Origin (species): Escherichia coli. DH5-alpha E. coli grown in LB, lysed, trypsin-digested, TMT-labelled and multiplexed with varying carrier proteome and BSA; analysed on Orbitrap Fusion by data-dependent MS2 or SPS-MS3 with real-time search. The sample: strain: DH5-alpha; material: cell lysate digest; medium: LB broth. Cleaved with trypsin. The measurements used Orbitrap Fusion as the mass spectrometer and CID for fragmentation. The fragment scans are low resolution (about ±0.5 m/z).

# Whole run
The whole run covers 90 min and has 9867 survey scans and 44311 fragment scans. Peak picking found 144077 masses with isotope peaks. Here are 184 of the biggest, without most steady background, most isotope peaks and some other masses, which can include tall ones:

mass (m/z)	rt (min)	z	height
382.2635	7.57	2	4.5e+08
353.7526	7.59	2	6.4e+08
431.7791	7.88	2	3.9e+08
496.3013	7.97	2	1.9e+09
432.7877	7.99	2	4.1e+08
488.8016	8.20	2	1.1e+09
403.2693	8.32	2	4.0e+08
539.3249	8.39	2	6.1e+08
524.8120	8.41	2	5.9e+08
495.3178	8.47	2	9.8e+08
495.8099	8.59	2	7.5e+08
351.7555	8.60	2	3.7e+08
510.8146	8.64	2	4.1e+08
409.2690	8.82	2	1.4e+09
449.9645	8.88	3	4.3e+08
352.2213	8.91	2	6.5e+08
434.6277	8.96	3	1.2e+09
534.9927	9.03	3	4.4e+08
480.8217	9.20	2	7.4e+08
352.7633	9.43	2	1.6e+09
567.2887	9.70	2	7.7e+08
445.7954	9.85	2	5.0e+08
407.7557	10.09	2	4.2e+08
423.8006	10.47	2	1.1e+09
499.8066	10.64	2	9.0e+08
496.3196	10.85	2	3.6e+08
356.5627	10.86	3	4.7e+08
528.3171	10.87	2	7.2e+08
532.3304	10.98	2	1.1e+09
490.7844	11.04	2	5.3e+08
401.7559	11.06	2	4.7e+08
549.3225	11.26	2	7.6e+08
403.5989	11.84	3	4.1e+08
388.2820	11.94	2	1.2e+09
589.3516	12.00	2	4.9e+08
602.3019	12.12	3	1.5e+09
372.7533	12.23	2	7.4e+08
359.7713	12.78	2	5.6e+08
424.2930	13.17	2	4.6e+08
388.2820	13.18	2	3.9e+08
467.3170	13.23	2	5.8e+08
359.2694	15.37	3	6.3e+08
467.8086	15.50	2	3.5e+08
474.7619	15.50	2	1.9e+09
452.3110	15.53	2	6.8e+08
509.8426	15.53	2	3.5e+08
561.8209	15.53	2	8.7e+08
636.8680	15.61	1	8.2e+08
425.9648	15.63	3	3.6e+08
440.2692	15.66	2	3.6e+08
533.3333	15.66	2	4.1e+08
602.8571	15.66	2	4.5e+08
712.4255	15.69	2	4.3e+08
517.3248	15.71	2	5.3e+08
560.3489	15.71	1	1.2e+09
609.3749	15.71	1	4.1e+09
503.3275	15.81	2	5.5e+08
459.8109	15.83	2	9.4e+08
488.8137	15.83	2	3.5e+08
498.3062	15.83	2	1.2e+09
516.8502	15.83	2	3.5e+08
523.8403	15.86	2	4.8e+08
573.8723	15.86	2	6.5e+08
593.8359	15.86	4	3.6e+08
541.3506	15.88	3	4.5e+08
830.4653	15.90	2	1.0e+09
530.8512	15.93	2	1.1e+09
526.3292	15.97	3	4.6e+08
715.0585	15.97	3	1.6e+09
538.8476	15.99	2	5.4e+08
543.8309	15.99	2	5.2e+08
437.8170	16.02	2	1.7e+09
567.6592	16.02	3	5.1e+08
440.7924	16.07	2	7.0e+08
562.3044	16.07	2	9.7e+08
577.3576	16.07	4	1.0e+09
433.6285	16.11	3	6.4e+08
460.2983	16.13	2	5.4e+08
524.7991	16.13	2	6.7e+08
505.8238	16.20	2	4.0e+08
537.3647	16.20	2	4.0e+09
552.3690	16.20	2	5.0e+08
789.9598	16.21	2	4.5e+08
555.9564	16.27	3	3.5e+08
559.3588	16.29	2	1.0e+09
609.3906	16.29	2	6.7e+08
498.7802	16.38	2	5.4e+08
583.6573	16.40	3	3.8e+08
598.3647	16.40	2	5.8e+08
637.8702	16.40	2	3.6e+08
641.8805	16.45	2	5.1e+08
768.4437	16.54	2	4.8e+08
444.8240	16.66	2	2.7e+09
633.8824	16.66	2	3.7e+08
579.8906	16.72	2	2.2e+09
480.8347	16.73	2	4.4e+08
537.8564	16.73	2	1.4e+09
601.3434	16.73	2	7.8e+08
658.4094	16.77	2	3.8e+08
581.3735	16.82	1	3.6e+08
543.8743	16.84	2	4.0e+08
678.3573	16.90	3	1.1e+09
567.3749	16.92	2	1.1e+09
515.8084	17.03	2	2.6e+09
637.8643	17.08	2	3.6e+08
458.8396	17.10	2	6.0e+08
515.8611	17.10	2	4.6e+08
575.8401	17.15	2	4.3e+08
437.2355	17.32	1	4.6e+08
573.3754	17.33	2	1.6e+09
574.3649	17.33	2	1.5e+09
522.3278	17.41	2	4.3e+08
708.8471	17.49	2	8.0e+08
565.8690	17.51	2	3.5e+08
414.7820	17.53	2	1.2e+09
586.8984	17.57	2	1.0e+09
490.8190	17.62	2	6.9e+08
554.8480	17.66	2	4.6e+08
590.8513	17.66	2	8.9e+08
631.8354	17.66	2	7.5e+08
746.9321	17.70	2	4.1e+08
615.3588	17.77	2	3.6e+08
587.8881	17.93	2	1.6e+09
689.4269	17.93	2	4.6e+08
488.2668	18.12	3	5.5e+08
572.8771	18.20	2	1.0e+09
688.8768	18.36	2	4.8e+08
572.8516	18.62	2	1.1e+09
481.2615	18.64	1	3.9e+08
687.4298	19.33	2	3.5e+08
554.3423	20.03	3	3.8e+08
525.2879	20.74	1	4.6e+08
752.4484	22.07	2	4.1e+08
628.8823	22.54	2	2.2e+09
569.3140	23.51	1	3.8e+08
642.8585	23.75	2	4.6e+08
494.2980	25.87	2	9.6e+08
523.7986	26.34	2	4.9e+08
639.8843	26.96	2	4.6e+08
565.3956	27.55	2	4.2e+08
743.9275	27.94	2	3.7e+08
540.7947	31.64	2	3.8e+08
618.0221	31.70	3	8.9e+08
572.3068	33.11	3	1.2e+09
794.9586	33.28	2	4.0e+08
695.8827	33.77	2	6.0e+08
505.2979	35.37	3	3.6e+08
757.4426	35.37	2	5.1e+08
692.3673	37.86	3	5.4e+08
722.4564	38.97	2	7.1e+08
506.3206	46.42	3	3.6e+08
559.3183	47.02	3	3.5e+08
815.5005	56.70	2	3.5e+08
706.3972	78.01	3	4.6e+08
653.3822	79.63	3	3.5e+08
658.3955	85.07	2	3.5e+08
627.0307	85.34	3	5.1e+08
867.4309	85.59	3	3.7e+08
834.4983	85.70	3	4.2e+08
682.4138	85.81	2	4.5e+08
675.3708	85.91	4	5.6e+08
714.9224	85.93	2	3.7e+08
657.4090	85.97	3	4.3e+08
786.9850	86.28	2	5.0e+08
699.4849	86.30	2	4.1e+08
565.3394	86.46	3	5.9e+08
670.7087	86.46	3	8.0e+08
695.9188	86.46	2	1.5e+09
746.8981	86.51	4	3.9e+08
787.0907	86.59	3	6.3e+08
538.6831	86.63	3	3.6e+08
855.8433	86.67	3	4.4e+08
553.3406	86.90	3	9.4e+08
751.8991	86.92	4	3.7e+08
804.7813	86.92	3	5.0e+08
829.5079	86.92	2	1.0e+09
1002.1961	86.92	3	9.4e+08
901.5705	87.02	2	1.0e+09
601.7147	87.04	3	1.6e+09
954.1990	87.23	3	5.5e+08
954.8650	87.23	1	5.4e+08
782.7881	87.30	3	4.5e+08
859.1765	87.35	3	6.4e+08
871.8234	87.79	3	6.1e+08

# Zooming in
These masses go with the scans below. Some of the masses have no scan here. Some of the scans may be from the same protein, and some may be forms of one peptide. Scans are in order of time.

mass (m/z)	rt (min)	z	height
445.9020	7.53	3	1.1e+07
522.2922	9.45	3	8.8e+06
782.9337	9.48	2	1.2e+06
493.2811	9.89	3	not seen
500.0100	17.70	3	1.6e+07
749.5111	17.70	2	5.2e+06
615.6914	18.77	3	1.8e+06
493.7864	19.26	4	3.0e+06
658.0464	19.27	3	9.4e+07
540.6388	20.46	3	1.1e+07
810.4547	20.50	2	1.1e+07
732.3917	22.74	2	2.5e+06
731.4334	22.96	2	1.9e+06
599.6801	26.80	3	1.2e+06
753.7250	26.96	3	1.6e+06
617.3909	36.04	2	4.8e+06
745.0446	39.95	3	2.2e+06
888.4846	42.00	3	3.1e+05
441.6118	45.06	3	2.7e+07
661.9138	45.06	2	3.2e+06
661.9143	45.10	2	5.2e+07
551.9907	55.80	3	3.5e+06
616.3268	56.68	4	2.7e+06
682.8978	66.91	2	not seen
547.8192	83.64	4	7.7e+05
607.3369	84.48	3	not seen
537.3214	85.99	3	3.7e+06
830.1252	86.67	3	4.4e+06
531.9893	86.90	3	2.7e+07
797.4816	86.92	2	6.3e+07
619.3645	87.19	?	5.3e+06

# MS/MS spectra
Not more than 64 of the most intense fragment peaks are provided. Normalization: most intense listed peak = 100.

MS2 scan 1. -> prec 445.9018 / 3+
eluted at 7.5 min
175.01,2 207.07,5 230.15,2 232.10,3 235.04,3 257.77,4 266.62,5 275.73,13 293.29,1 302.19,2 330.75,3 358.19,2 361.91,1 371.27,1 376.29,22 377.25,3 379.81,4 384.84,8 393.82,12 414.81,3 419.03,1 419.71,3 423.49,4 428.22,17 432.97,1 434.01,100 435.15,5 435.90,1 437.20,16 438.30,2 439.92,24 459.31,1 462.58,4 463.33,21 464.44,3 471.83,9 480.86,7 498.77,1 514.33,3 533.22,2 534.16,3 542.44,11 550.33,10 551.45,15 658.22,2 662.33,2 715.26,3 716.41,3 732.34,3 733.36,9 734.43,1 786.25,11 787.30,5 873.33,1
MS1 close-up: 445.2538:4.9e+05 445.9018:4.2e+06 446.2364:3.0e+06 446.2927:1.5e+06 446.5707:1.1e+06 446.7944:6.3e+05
Fragment assignments:
y1	376.29
y2	463.33
y3	550.33
y3++	275.73
y9++	551.45
b2	235.04
b4++	230.15
b6	658.22
b7	715.26
b8	786.25
b8++	393.82
b9++	437.20
b10++	480.86
y9-H2O++	542.44
b8-H2O++	384.84
b9-H2O++	428.22
b10-H2O++	471.83
a2	207.07
y1 isotope	377.25
y2 isotope	464.44
b8 isotope	787.30
Plausible peptides:
1) SFSHQAGASSK(+229.16): very high, 99%
Protein: Small ribosomal subunit protein uS7 (rpsG, P02359)

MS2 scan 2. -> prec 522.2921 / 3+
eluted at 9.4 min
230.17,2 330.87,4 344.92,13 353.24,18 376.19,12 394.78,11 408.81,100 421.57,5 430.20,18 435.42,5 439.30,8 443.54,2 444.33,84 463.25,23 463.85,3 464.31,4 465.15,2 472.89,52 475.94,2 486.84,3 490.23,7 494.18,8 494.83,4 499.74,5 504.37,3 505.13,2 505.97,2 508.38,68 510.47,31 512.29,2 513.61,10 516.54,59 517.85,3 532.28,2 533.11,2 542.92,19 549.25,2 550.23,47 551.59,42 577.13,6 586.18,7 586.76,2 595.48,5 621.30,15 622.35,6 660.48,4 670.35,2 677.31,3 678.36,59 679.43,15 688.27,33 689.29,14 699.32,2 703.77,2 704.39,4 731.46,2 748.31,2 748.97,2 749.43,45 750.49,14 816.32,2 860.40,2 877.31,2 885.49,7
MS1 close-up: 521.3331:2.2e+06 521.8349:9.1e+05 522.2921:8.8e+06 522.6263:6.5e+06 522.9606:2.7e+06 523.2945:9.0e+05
Relative to scan 1, the neutral mass is about 229.17 Da heavier. The peaks in common include scan 1's y1, y2 and y3. Shifted by that mass, divided by the ion's charge: that scan's b4++ to 344.92, b8++ to 508.38.
Fragment assignments:
y1	376.19
y2	463.25
y3	550.23
y4	621.30
y5	678.36
y6	749.43
y7++	439.30
b4	688.27
b4++	344.92
b5	816.32
b5++	408.81
b6++	444.33
b7++	472.89
b8++	508.38
y3-H2O	532.28
y7-H2O++	430.20
b4-H2O	670.35
b9-H2O++ or y9-NH3++	542.92
b9++ or y9++	551.59
parent-H2O+++	516.54
y4 isotope	622.35
y5 isotope	679.43
b4 isotope	689.29
y6 isotope	750.49
Plausible peptides:
1) (+229.16)-SFSHQAGASSK(+229.16): very high, 99%
Protein: Small ribosomal subunit protein uS7 (rpsG, P02359)

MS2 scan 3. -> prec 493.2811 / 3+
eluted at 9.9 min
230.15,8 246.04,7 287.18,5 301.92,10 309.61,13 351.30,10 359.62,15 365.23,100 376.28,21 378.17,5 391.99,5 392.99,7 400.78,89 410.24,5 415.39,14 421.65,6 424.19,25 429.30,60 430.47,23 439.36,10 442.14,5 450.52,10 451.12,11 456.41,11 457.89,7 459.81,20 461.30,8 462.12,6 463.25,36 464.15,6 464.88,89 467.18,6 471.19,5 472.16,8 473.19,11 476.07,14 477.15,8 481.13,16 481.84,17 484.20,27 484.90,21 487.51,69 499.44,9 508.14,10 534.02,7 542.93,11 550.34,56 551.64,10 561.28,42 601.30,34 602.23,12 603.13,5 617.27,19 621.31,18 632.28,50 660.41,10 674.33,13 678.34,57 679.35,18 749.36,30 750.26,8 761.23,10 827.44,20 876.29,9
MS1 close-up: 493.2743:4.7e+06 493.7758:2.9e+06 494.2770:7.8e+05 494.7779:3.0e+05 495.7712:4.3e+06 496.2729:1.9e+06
Against scan 2, the neutral mass is about 87.03 Da lighter. Recurring here: that scan's y1, y2, y3, y4, y5, y6 and y7++. Moved by the same mass, divided by the ion's charge: scan 2's b4 to 601.30 (b3 here), b5++ to 365.23 (b4++ here), b6++ to 400.78 (b5++ here), b7++ to 429.30 (b6++ here), b8++ to 464.88 (b7++ here).
Fragment assignments:
y1	376.28
y2	463.25
y3	550.34
y4	621.31
y5	678.34
y6	749.36
y7++	439.36
b3	601.30
b4++	365.23
b5++	400.78
b6++	429.30
b7++	464.88
b8++ or y8++	508.14
b9++ or y9++	551.64
parent-H2O+++	487.51
b3 isotope	602.23
y5 isotope	679.35
y6 isotope	750.26
Plausible peptides:
1) (+229.16)-FSHQAGASSK(+229.16): very high, 99%
Protein: Small ribosomal subunit protein uS7 (rpsG, P02359)

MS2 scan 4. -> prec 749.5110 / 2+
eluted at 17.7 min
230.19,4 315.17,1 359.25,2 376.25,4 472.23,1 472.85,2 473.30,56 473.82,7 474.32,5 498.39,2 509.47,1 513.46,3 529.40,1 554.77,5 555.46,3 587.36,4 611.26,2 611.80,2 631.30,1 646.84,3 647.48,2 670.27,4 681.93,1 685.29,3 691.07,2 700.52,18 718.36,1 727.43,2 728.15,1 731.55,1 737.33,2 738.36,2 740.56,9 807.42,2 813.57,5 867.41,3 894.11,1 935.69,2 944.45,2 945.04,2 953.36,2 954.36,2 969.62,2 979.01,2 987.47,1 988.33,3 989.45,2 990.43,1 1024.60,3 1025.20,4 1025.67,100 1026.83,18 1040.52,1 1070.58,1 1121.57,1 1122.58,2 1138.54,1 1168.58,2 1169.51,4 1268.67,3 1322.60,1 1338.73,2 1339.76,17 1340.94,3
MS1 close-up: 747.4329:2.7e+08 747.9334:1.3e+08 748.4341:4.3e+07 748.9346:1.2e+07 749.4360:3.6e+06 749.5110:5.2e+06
Fragment assignments:
y1	376.25
y2	473.30
y4	685.29
b1	587.36
b2	700.52
b3	813.57
b5	1025.67
b5++	513.46
b6	1122.58
parent-H2O++	740.56
b5 isotope	1026.83
Plausible peptides:
1) (+229.16)-K(+229.16)ILPDPK(+229.16): high, 85%
Protein: Small ribosomal subunit protein uS7 (rpsG, P02359)

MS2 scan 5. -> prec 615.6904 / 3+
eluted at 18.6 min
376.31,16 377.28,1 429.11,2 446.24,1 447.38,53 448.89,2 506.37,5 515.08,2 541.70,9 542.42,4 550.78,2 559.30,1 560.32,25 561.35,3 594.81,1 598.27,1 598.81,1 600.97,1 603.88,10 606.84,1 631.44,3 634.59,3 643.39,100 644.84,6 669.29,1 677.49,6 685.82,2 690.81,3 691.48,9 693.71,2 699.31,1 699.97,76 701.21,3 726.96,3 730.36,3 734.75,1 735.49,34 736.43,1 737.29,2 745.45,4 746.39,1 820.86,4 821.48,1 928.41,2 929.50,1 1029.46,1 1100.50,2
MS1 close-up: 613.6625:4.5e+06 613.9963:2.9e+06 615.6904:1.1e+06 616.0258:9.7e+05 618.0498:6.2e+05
Fragment assignments:
y1	376.31
y2	447.38
y3	560.32
y4	631.44
y5	745.45
b5	730.36
b9	1100.50
b9++	550.78
b11++	643.39
b12++	699.97
b13++	735.49
b8-H2O++	506.37
b9-H2O++	541.70
b12-H2O++	690.81
y1 isotope	377.28
y3 isotope	561.35
y5 isotope	746.39
Plausible peptides:
1) (+229.16)-LTGDNPTTANAIAK(+229.16): very high, 99%
Protein: Copper-exporting P-type ATPase (copA, Q59385)

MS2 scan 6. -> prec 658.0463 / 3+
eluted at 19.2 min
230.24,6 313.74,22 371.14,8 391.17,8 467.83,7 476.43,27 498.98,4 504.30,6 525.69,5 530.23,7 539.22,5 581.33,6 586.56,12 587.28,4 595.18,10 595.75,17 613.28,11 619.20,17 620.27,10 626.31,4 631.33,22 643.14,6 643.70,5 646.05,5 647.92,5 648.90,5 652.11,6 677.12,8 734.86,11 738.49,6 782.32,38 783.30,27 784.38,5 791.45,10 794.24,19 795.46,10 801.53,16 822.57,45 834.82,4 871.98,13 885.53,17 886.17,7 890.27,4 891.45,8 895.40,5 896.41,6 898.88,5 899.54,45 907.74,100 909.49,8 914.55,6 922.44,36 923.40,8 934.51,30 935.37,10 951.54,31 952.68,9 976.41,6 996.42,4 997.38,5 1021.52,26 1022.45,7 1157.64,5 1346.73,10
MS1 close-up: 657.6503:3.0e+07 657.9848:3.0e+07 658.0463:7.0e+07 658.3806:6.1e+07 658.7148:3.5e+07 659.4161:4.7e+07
Fragment assignments:
y3	371.14
y5	626.31
y5++	313.74
y8	951.54
y8++	476.43
y9++	525.69
y15++	822.57
b4	530.23
b5	631.33
b7	922.44
b8	1021.52
b11	1346.73
b13++	801.53
b15++	899.54
y6-NH3	738.49
y8-NH3	934.51
b5-H2O	613.28
parent-H2O+++	652.11
b7 isotope	923.40
y8-NH3 isotope	935.37
y8 isotope	952.68
b8 isotope	1022.45
Plausible peptides:
1) (+229.16)-VGGSTYQVPVEVRPVR: very high, 99%
Protein: Small ribosomal subunit protein uS7 (rpsG, P02359)

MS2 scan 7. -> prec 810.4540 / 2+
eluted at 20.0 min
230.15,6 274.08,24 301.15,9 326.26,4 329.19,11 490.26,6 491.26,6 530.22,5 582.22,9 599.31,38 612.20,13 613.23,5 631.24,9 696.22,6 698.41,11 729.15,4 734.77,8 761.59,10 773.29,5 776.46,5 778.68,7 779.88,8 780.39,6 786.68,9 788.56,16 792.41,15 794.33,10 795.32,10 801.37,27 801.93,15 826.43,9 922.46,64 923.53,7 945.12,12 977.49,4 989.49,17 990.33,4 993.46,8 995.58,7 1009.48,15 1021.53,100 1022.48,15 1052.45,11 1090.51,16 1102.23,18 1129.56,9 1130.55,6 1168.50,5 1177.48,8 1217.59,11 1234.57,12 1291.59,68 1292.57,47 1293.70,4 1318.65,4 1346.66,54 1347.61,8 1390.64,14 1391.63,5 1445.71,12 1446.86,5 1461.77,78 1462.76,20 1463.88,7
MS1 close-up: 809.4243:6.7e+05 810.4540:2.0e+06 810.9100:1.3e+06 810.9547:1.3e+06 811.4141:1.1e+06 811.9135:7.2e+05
Against scan 6, the neutral mass is about 352.22 Da lighter. Shared peaks include that scan's b4, b5, b7, b8 and b11. Shifted by that mass: scan 6's y5 to 274.08 (y2 here), y8 to 599.31 (y5 here).
Fragment assignments:
y2	274.08
y5	599.31
y6	698.41
y7	826.43
y8	989.49
y9	1090.51
y10	1177.48
y11	1234.57
y12	1291.59
b1	329.19
b4	530.22
b5	631.24
b6	794.33
b7	922.46
b8	1021.53
b10	1217.59
b11	1346.66
b12	1445.71
y5-NH3	582.22
b6-H2O	776.46
a1	301.15
a11	1318.65
parent-H2O++	801.37
b7 isotope	923.53
y8 isotope	990.33
b8 isotope	1022.48
y12 isotope	1292.57
b11 isotope	1347.61
b12 isotope	1446.86
Plausible peptides:
1) (+229.16)-VGGSTYQVPVEVR: very high, 99%
Protein: Small ribosomal subunit protein uS7 (rpsG, P02359)

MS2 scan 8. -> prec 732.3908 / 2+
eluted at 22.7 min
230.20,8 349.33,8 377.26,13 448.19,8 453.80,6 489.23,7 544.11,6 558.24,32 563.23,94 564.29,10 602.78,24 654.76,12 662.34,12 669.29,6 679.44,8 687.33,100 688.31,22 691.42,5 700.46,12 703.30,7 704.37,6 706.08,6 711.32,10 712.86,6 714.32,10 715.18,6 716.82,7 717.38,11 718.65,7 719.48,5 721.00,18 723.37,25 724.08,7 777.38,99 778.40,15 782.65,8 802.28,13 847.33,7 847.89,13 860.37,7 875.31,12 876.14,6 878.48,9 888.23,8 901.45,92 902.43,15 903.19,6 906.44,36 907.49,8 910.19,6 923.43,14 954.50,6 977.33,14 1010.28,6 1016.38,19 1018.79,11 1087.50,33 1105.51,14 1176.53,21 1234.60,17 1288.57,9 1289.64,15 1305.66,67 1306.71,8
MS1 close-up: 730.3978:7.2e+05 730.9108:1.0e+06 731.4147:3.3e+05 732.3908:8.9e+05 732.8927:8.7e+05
Fragment assignments:
y5	558.24
y6	687.33
y7	802.28
y8	901.45
y9	1016.38
y10	1087.50
b1	377.26
b2	448.19
b3	563.23
b4	662.34
b5	777.38
b6	906.44
b7	977.33
b8	1105.51
b9	1176.53
b10	1289.64
y6-H2O	669.29
a1	349.33
parent-H2O++	723.37
b3 isotope	564.29
y6 isotope	688.31
b5 isotope	778.40
y8 isotope	902.43
b6 isotope	907.49
Plausible peptides:
1) (+229.16)-FADVDEAQALR: very high, 99%
Protein: Copper-exporting P-type ATPase (copA, Q59385)

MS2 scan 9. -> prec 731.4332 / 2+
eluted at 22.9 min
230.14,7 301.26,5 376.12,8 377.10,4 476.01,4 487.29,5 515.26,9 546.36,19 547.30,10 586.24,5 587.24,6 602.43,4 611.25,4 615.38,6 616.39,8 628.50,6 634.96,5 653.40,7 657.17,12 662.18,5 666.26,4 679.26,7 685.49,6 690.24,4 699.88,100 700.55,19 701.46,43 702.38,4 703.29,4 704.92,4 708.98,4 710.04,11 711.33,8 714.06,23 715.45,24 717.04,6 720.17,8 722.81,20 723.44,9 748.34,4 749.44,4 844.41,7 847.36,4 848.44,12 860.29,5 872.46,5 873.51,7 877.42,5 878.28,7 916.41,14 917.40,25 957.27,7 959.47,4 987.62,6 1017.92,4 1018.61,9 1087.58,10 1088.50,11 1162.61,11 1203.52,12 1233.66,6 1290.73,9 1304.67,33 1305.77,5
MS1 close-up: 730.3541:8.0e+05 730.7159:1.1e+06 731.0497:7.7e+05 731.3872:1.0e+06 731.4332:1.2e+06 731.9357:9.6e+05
Fragment assignments:
y1	376.12
y3	546.36
y5	748.34
y6	847.36
b1	301.26
b2	487.29
b3	615.38
b6	916.41
b7	987.62
a3	587.24
a7	959.47
Plausible peptides:
1) (+229.16)-AWQVSDAVK(+229.16): high, 90%
Protein: 2-dehydropantoate 2-reductase (panE, Q8XE72)

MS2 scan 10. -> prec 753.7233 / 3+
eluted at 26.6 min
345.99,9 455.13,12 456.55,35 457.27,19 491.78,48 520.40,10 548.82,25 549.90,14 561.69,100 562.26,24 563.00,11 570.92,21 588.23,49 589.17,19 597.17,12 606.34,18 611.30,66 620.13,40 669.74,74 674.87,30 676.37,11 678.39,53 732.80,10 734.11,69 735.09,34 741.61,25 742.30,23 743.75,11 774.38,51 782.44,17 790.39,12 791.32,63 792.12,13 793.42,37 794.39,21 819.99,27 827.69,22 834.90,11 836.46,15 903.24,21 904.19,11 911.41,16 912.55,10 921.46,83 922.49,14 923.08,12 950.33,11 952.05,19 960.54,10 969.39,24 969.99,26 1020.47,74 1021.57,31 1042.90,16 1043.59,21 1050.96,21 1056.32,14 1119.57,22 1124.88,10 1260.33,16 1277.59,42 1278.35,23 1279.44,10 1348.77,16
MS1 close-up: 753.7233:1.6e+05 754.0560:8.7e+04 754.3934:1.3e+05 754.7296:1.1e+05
Fragment assignments:
y6	678.39
y7	793.42
y8	921.46
y9	1020.47
y10	1119.57
y12	1277.59
y13	1348.77
y13++	674.87
y16++	836.46
b4	588.23
b6	774.38
b7	911.41
b7++	456.55
b8++	491.78
b9++	520.40
b10++	570.92
b11++	620.13
b12++	669.74
b13++	734.11
b14++	791.32
b15++	819.99
b18++	969.39
b19++	1042.90
b3-H2O	455.13
b10-H2O++	561.69
b14-H2O++	782.44
b18-H2O++	960.54
y11++ or b11-H2O++	611.30
b4 isotope	589.17
y7 isotope	794.39
b7 isotope	912.55
y9 isotope	1021.57
Plausible peptides:
1) (+229.16)-GEGDSVHAGTVVQDGSVLFR: very high, 99%
Protein: Copper-exporting P-type ATPase (copA, Q59385)

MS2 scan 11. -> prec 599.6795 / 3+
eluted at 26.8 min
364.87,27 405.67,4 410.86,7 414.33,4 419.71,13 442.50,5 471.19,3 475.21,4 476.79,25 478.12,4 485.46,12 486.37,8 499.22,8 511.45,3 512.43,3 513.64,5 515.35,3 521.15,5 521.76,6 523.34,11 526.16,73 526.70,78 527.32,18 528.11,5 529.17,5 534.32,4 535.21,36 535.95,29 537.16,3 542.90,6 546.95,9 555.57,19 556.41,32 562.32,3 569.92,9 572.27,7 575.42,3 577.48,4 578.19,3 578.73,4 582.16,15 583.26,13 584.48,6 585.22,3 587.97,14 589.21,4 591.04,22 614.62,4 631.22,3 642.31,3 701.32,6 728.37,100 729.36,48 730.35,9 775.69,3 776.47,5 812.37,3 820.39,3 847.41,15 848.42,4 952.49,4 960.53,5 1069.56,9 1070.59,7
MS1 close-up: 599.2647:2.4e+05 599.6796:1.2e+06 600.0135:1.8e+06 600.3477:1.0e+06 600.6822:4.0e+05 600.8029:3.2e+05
Fragment assignments:
y4	475.21
y6	631.22
y7	728.37
y7++	364.87
y8++	414.33
y10++	521.76
b4	642.31
b8	1069.56
b8++	535.21
y5-H2O	556.41
b7-H2O++	476.79
b8-H2O++	526.70
y7 isotope	729.36
b8 isotope	1070.59
Plausible peptides:
1) (+229.16)-VQNALQSVPGVTQAR: high, 90%
Protein: Copper-exporting P-type ATPase (copA, Q59385)

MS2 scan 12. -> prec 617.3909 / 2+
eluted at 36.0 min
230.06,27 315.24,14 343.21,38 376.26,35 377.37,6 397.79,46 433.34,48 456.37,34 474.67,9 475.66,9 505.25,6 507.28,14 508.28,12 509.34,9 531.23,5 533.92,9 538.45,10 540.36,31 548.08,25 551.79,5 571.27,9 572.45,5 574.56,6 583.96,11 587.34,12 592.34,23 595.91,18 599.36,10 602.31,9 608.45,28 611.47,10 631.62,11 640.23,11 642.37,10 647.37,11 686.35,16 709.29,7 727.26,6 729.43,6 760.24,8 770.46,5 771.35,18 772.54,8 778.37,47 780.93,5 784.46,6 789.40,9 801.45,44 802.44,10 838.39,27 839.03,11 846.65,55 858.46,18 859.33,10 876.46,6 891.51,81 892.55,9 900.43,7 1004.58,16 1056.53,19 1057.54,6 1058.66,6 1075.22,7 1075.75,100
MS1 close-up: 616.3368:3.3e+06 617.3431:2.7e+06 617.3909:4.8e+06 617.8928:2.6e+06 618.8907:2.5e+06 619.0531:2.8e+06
Fragment assignments:
y1	376.26
y2	433.34
y4	647.37
y5	778.37
y6	891.51
b1	343.21
b2	456.37
b3	587.34
b4	686.35
b5	801.45
b6	858.46
y3-NH3	531.23
b5-NH3	784.46
a1	315.24
parent-H2O++	608.45
y1 isotope	377.37
b5 isotope	802.44
b6 isotope	859.33
y6 isotope	892.55
Plausible peptides:
1) (+229.16)-ILMVDGK(+229.16): very high, 99%
Protein: Small ribosomal subunit protein uS7 (rpsG, P02359)

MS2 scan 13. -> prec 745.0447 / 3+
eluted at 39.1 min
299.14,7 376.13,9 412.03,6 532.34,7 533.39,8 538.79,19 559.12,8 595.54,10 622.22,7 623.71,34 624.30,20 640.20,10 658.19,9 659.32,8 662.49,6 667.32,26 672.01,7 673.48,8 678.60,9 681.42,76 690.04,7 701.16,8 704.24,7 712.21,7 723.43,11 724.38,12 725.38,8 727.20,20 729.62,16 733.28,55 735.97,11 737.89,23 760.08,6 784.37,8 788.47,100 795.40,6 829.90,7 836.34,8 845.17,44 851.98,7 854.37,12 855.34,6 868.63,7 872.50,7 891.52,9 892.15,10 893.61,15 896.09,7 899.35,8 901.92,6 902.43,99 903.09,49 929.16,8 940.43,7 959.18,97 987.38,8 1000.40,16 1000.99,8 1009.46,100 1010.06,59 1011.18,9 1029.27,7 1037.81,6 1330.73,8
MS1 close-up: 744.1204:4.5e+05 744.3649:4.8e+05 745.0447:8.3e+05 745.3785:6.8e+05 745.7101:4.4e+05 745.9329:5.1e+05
Fragment assignments:
y1	376.13
y7++	538.79
y8++	595.54
y9++	623.71
y10++	681.42
y11++	737.89
y12++	788.47
y13++	845.17
y14++	902.43
y15++	959.18
y16++	1009.46
y16+++	673.48
b6	658.19
b8	872.50
b9	987.38
y14-H2O++	893.61
b3-H2O	299.14
b8-H2O	854.37
b8-H2O isotope	855.34
Plausible peptides:
1) SQTIDLTLDGLSC(+57.02)GHC(+57.02)VK(+229.16): very high, 99%
Protein: Copper-exporting P-type ATPase (copA, Q59385)

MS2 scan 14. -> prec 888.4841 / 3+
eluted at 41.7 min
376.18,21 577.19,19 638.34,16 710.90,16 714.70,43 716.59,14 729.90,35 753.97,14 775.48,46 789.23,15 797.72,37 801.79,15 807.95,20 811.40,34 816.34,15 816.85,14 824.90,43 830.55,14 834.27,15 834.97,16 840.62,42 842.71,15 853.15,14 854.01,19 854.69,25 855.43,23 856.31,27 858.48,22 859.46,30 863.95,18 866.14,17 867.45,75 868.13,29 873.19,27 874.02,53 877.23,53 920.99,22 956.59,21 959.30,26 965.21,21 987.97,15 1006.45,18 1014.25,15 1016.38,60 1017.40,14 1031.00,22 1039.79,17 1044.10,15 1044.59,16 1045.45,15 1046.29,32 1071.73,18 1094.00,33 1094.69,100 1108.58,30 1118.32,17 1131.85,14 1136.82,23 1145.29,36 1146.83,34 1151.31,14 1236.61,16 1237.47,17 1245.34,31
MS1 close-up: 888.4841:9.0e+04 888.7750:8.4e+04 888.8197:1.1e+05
Fragment assignments: no ion series assigned
Plausible peptides: no peptide assigned

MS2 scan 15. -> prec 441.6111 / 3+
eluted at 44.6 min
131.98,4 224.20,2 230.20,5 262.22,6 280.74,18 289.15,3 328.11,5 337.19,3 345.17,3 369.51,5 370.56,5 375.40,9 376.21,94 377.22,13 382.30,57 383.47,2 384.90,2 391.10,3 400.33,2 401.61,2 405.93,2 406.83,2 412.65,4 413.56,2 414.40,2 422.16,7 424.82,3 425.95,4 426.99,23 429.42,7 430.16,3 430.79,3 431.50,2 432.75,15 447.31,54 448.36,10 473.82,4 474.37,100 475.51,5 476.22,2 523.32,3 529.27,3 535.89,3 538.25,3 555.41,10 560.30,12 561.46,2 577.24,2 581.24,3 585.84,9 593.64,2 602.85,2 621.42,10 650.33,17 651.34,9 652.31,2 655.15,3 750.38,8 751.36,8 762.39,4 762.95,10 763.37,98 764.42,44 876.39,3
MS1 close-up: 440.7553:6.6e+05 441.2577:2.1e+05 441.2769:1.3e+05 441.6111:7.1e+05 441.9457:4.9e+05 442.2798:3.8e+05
Fragment assignments:
y1	376.21
y2	447.31
y3	560.30
y3++	280.74
y4++	337.19
y7++	473.82
b4	650.33
b5	763.37
b5++	382.30
b6	876.39
b7++	474.37
y2 isotope	448.36
y3 isotope	561.46
b4 isotope	651.34
b5 isotope	764.42
Plausible peptides:
1) (+229.16)-FGSELLAK(+229.16): very high, 99%
Protein: Small ribosomal subunit protein uS7 (rpsG, P02359)

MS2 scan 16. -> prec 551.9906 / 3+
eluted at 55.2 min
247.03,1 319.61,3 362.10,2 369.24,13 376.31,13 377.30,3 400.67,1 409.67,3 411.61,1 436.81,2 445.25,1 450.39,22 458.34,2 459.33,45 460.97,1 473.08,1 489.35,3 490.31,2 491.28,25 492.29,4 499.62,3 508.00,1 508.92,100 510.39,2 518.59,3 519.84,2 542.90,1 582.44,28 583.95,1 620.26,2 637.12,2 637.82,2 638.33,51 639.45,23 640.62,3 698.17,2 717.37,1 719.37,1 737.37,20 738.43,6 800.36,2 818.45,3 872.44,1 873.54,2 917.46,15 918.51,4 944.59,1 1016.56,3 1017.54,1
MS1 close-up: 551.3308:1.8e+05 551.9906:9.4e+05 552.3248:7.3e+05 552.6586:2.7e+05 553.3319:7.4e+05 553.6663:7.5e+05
Fragment assignments:
y1	376.31
y2	491.28
y3	638.33
y3++	319.61
y4	737.37
y4++	369.24
b3	489.35
b5	717.37
b6	818.45
b7	917.46
b7++	459.33
b8	1016.56
b8++	508.92
b9++	582.44
y3-H2O	620.26
b7-H2O++	450.39
y1 isotope	377.30
y2 isotope	492.29
y3 isotope	639.45
y4 isotope	738.43
b7 isotope	918.51
b8 isotope	1017.54
Plausible peptides:
1) (+229.16)-ASTLDTVVFDK(+229.16): very high, 99%
Protein: Copper-exporting P-type ATPase (copA, Q59385)

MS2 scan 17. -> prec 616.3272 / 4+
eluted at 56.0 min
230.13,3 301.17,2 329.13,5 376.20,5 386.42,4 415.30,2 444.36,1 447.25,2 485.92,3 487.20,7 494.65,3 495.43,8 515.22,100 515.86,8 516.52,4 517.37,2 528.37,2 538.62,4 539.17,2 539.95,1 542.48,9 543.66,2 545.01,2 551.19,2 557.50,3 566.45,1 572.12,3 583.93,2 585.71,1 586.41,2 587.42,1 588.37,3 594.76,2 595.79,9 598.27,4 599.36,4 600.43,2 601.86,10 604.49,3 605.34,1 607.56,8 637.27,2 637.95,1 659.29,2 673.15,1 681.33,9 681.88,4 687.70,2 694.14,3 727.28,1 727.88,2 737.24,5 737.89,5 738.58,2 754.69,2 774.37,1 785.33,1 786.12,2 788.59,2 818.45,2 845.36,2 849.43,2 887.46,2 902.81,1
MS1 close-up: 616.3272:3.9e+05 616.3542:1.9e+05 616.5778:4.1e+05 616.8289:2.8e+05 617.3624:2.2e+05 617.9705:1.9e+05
Against scan 13, the neutral mass is about 229.17 Da heavier. The peaks in common include that scan's y1, y8++, y10++ and y12++.
Fragment assignments:
y1	376.20
y8++	595.79
y10++	681.33
y12++	788.59
b11++	694.14
b8-H2O++	542.48
Plausible peptides:
1) (+229.16)-SQTIDLTLDGLSC(+57.02)GHC(+57.02)VK(+229.16): very high, 99%
Protein: Copper-exporting P-type ATPase (copA, Q59385)

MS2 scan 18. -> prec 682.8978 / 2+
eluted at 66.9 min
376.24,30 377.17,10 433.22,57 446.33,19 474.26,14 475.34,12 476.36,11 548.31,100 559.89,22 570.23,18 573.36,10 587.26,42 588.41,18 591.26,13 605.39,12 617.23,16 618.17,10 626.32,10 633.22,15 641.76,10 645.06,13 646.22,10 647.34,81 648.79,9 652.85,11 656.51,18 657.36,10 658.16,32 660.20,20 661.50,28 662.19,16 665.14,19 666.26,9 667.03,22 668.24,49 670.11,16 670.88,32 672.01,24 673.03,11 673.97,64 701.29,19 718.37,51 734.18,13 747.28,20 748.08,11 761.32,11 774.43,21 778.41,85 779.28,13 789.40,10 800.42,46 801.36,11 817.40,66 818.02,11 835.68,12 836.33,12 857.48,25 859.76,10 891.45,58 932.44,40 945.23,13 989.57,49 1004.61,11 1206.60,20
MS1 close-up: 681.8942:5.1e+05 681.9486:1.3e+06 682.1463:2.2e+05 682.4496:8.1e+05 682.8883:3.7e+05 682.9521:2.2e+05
Compared with scan 12, this peptide measures about 131.01 Da heavier. Shared peaks include that scan's y1, y2, y4, y5 and y6. Shifted by that mass: scan 12's b1 to 474.26 (b4 here), b2 to 587.26 (b5 here), b3 to 718.37 (b6 here), b4 to 817.40 (b7 here), b5 to 932.44 (b8 here).
Fragment assignments:
y1	376.24
y2	433.22
y3	548.31
y4	647.34
y5	778.41
y6	891.45
y7	1004.61
y8++	559.89
b4	474.26
b5	587.26
b6	718.37
b7	817.40
b8	932.44
b9	989.57
y5-NH3	761.32
b5-NH3	570.23
b6-NH3	701.29
b7-NH3	800.42
a7	789.40
y6++ or a4	446.33
parent-H2O++	673.97
y1 isotope	377.17
b5 isotope	588.41
y5 isotope	779.28
b7-NH3 isotope	801.36
Plausible peptides:
1) FVNILMVDGK(+229.16): very high, 99%
Protein: Small ribosomal subunit protein uS7 (rpsG, P02359)

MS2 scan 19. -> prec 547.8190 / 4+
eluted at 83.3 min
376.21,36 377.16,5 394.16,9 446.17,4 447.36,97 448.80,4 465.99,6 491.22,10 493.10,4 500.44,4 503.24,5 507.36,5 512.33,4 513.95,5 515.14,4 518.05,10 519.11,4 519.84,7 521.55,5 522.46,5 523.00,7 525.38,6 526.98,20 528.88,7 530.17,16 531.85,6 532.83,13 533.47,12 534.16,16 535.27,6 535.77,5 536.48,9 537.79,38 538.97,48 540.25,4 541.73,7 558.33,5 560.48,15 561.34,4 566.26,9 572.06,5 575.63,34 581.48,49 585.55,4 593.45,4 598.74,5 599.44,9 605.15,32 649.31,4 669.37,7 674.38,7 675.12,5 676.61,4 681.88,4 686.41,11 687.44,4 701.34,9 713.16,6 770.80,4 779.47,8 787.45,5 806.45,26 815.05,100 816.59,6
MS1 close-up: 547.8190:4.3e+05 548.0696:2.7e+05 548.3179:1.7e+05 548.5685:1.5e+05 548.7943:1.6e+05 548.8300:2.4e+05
Against scan 5, the neutral mass is about 343.20 Da heavier. Shared peaks include that scan's y1, y2 and y3. Shifted by that mass, divided by the ion's charge: scan 5's b11++ to 815.05 (b14++ here).
Fragment assignments:
y1	376.21
y2	447.36
y3	560.48
y12++	701.34
b4	686.41
b5	787.45
b8++	537.79
b14++	815.05
y1 isotope	377.16
y3 isotope	561.34
b4 isotope	687.44
Plausible peptides:
1) (+229.16)-LVMLTGDNPTTANAIAK(+229.16): high, 90%
Protein: Copper-exporting P-type ATPase (copA, Q59385)

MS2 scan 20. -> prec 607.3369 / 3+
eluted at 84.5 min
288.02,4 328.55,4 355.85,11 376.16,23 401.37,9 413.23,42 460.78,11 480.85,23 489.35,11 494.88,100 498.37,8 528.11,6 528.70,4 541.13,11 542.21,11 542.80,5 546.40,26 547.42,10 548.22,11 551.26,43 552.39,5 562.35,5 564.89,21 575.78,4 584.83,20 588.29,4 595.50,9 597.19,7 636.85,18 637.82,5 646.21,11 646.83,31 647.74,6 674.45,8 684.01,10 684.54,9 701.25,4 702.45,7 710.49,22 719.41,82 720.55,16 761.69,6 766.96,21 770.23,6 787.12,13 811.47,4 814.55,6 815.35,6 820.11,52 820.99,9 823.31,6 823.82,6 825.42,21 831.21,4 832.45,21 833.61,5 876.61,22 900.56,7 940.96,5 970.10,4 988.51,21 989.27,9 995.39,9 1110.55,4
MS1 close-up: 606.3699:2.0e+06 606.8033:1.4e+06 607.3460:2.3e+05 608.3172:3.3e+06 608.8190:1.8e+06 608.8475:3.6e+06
Fragment assignments:
y3	401.37
y4	548.22
y6	719.41
y7	832.45
y8++	498.37
y9	1110.55
b3	597.19
b4++	355.85
b5	825.42
b5++	413.23
b6	988.51
b6++	494.88
b7++	551.26
b9++	636.85
b11++	766.96
y5-NH3	588.29
b4 or b10++	710.49
y6 isotope	720.55
y7 isotope	833.61
Plausible peptides:
1) (+229.16)-HTEIDYINGFLLR: very high, 99%
Protein: 2-dehydropantoate 2-reductase (panE, Q8XE72)

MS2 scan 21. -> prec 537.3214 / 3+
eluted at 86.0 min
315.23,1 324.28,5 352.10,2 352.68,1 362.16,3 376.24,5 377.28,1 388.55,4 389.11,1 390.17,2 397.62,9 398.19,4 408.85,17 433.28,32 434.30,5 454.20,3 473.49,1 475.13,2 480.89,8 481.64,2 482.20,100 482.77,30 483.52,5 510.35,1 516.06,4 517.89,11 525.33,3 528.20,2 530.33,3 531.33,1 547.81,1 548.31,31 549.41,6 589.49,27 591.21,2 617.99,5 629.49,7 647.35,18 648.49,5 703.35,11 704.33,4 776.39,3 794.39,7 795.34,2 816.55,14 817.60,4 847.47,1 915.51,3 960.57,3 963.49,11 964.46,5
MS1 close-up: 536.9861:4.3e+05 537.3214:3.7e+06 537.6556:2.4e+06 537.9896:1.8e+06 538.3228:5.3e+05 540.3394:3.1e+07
Against scan 18, this peptide measures about 245.16 Da heavier. Recurring here: that scan's y1, y2, y3 and y4. Shifted by that mass: that scan's b6 to 963.49.
Fragment assignments:
y1	376.24
y2	433.28
y3	548.31
y4	647.35
y4++	324.28
y5	794.39
y5++	397.62
y6++	454.20
b4	703.35
b5	816.55
b5++	408.85
b6	963.49
b6++	482.20
b8++	589.49
y3-H2O	530.33
y5-H2O	776.39
y2 isotope	434.30
y3-H2O isotope	531.33
y3 isotope	549.41
y4 isotope	648.49
b4 isotope	704.33
y5 isotope	795.34
b5 isotope	817.60
b6 isotope	964.46
Plausible peptides:
1) (+229.16)-FVNILM(+15.99)VDGK(+229.16): very high, 99%
Protein: Small ribosomal subunit protein uS7 (rpsG, P02359)

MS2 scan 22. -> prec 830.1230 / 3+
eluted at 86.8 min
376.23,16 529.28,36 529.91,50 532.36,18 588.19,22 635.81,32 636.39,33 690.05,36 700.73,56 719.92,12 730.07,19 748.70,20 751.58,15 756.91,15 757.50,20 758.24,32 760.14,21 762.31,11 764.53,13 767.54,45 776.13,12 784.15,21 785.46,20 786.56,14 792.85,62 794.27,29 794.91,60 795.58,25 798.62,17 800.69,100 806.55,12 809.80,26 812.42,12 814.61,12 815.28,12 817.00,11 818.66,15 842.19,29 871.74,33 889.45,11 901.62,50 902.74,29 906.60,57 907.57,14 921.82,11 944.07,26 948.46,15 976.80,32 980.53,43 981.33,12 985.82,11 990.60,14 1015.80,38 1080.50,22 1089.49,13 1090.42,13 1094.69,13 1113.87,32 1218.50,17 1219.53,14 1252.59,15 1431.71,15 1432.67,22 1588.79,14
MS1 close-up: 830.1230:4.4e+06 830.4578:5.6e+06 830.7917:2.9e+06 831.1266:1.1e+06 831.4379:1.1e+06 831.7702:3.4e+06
Fragment assignments:
y1	376.23
y6	901.62
y10++	700.73
y11++	756.91
y12++	792.85
y13++	842.19
y14++	906.60
y15++	980.53
y16++	1015.80
y17++	1080.50
y18+++	758.24
b7	806.55
b10	1089.49
b11	1218.50
b13	1431.71
b14++	794.27
b14-H2O++	785.46
y6 isotope	902.74
b11 isotope	1219.53
Plausible peptides:
1) SELEAFEVALENVRPTVEVK(+229.16): very high, 99%
Protein: Small ribosomal subunit protein uS7 (rpsG, P02359)

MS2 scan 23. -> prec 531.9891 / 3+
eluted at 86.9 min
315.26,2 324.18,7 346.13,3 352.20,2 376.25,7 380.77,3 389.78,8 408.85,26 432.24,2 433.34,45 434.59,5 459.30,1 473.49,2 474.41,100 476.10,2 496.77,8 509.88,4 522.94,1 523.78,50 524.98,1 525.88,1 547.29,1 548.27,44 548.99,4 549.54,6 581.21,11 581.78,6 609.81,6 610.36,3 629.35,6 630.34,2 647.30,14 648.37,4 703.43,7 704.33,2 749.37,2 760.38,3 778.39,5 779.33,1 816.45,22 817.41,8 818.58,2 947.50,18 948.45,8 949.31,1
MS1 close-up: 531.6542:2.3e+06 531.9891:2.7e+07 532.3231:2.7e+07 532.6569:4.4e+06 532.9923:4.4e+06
Relative to scan 18, the neutral mass is about 229.16 Da heavier. Shared peaks include that scan's y1, y2, y3, y4 and y5. Moved by the same mass: that scan's b4 to 703.43, b5 to 816.45, b6 to 947.50.
Fragment assignments:
y1	376.25
y2	433.34
y3	548.27
y4	647.30
y4++	324.18
y5	778.39
y5++	389.78
b4	703.43
b5	816.45
b5++	408.85
b6	947.50
b6++	474.41
b7++	523.78
b8++	581.21
y4-H2O	629.35
y5-H2O	760.38
y5-H2O++	380.77
y4-H2O isotope	630.34
y4 isotope	648.37
b4 isotope	704.33
y5 isotope	779.33
b5 isotope	817.41
b6 isotope	948.45
Plausible peptides:
1) (+229.16)-FVNILMVDGK(+229.16): very high, 99%
Protein: Small ribosomal subunit protein uS7 (rpsG, P02359)

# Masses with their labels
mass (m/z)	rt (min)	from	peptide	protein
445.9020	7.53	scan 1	SFSHQAGASSK(+229.16)	rpsG
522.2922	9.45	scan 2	(+229.16)-SFSHQAGASSK(+229.16)	rpsG
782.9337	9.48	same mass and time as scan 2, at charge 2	(+229.16)-SFSHQAGASSK(+229.16)	rpsG
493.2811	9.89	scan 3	(+229.16)-FSHQAGASSK(+229.16)	rpsG
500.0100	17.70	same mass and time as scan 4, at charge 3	(+229.16)-K(+229.16)ILPDPK(+229.16)	rpsG
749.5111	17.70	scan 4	(+229.16)-K(+229.16)ILPDPK(+229.16)	rpsG
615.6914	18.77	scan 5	(+229.16)-LTGDNPTTANAIAK(+229.16)	copA
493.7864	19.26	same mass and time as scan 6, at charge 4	(+229.16)-VGGSTYQVPVEVRPVR	rpsG
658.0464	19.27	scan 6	(+229.16)-VGGSTYQVPVEVRPVR	rpsG
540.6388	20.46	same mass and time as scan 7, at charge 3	(+229.16)-VGGSTYQVPVEVR	rpsG
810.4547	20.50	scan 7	(+229.16)-VGGSTYQVPVEVR	rpsG
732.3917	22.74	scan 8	(+229.16)-FADVDEAQALR	copA
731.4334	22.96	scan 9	(+229.16)-AWQVSDAVK(+229.16)	panE
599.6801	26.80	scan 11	(+229.16)-VQNALQSVPGVTQAR	copA
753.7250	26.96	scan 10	(+229.16)-GEGDSVHAGTVVQDGSVLFR	copA
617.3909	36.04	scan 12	(+229.16)-ILMVDGK(+229.16)	rpsG
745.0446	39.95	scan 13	SQTIDLTLDGLSC(+57.02)GHC(+57.02)VK(+229.16)	copA
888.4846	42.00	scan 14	unknown	-
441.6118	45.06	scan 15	(+229.16)-FGSELLAK(+229.16)	rpsG
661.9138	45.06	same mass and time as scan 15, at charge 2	(+229.16)-FGSELLAK(+229.16)	rpsG
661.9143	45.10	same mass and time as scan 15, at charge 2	(+229.16)-FGSELLAK(+229.16)	rpsG
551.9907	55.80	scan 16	(+229.16)-ASTLDTVVFDK(+229.16)	copA
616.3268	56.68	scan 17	(+229.16)-SQTIDLTLDGLSC(+57.02)GHC(+57.02)VK(+229.16)	copA
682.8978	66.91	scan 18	FVNILMVDGK(+229.16)	rpsG
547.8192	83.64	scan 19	(+229.16)-LVMLTGDNPTTANAIAK(+229.16)	copA
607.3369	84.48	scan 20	(+229.16)-HTEIDYINGFLLR	panE
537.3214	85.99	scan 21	(+229.16)-FVNILM(+15.99)VDGK(+229.16)	rpsG
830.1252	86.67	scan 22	SELEAFEVALENVRPTVEVK(+229.16)	rpsG
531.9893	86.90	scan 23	(+229.16)-FVNILMVDGK(+229.16)	rpsG
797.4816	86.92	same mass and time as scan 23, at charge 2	(+229.16)-FVNILMVDGK(+229.16)	rpsG
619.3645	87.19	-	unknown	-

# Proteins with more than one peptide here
- Scans 1, 2, 3, 4, 6, 7, 12, 15, 18, 21, 22 and 23: 9 peptides of Small ribosomal subunit protein uS7 (rpsG, P02359). These scans cover residues 11-35, 57-76, 80-95 and 161-171 of its 179 residues.
- Scans 5, 8, 10, 11, 13, 16, 17 and 19: 7 peptides of Copper-exporting P-type ATPase (copA, Q59385). These scans cover residues 2-19, 117-131, 383-402, 514-524, 541-551 and 669-685 of its 834 residues.
- Scans 9 and 20: 2 peptides of 2-dehydropantoate 2-reductase (panE, Q8XE72). These scans cover residues 73-81 and 254-266 of its 303 residues.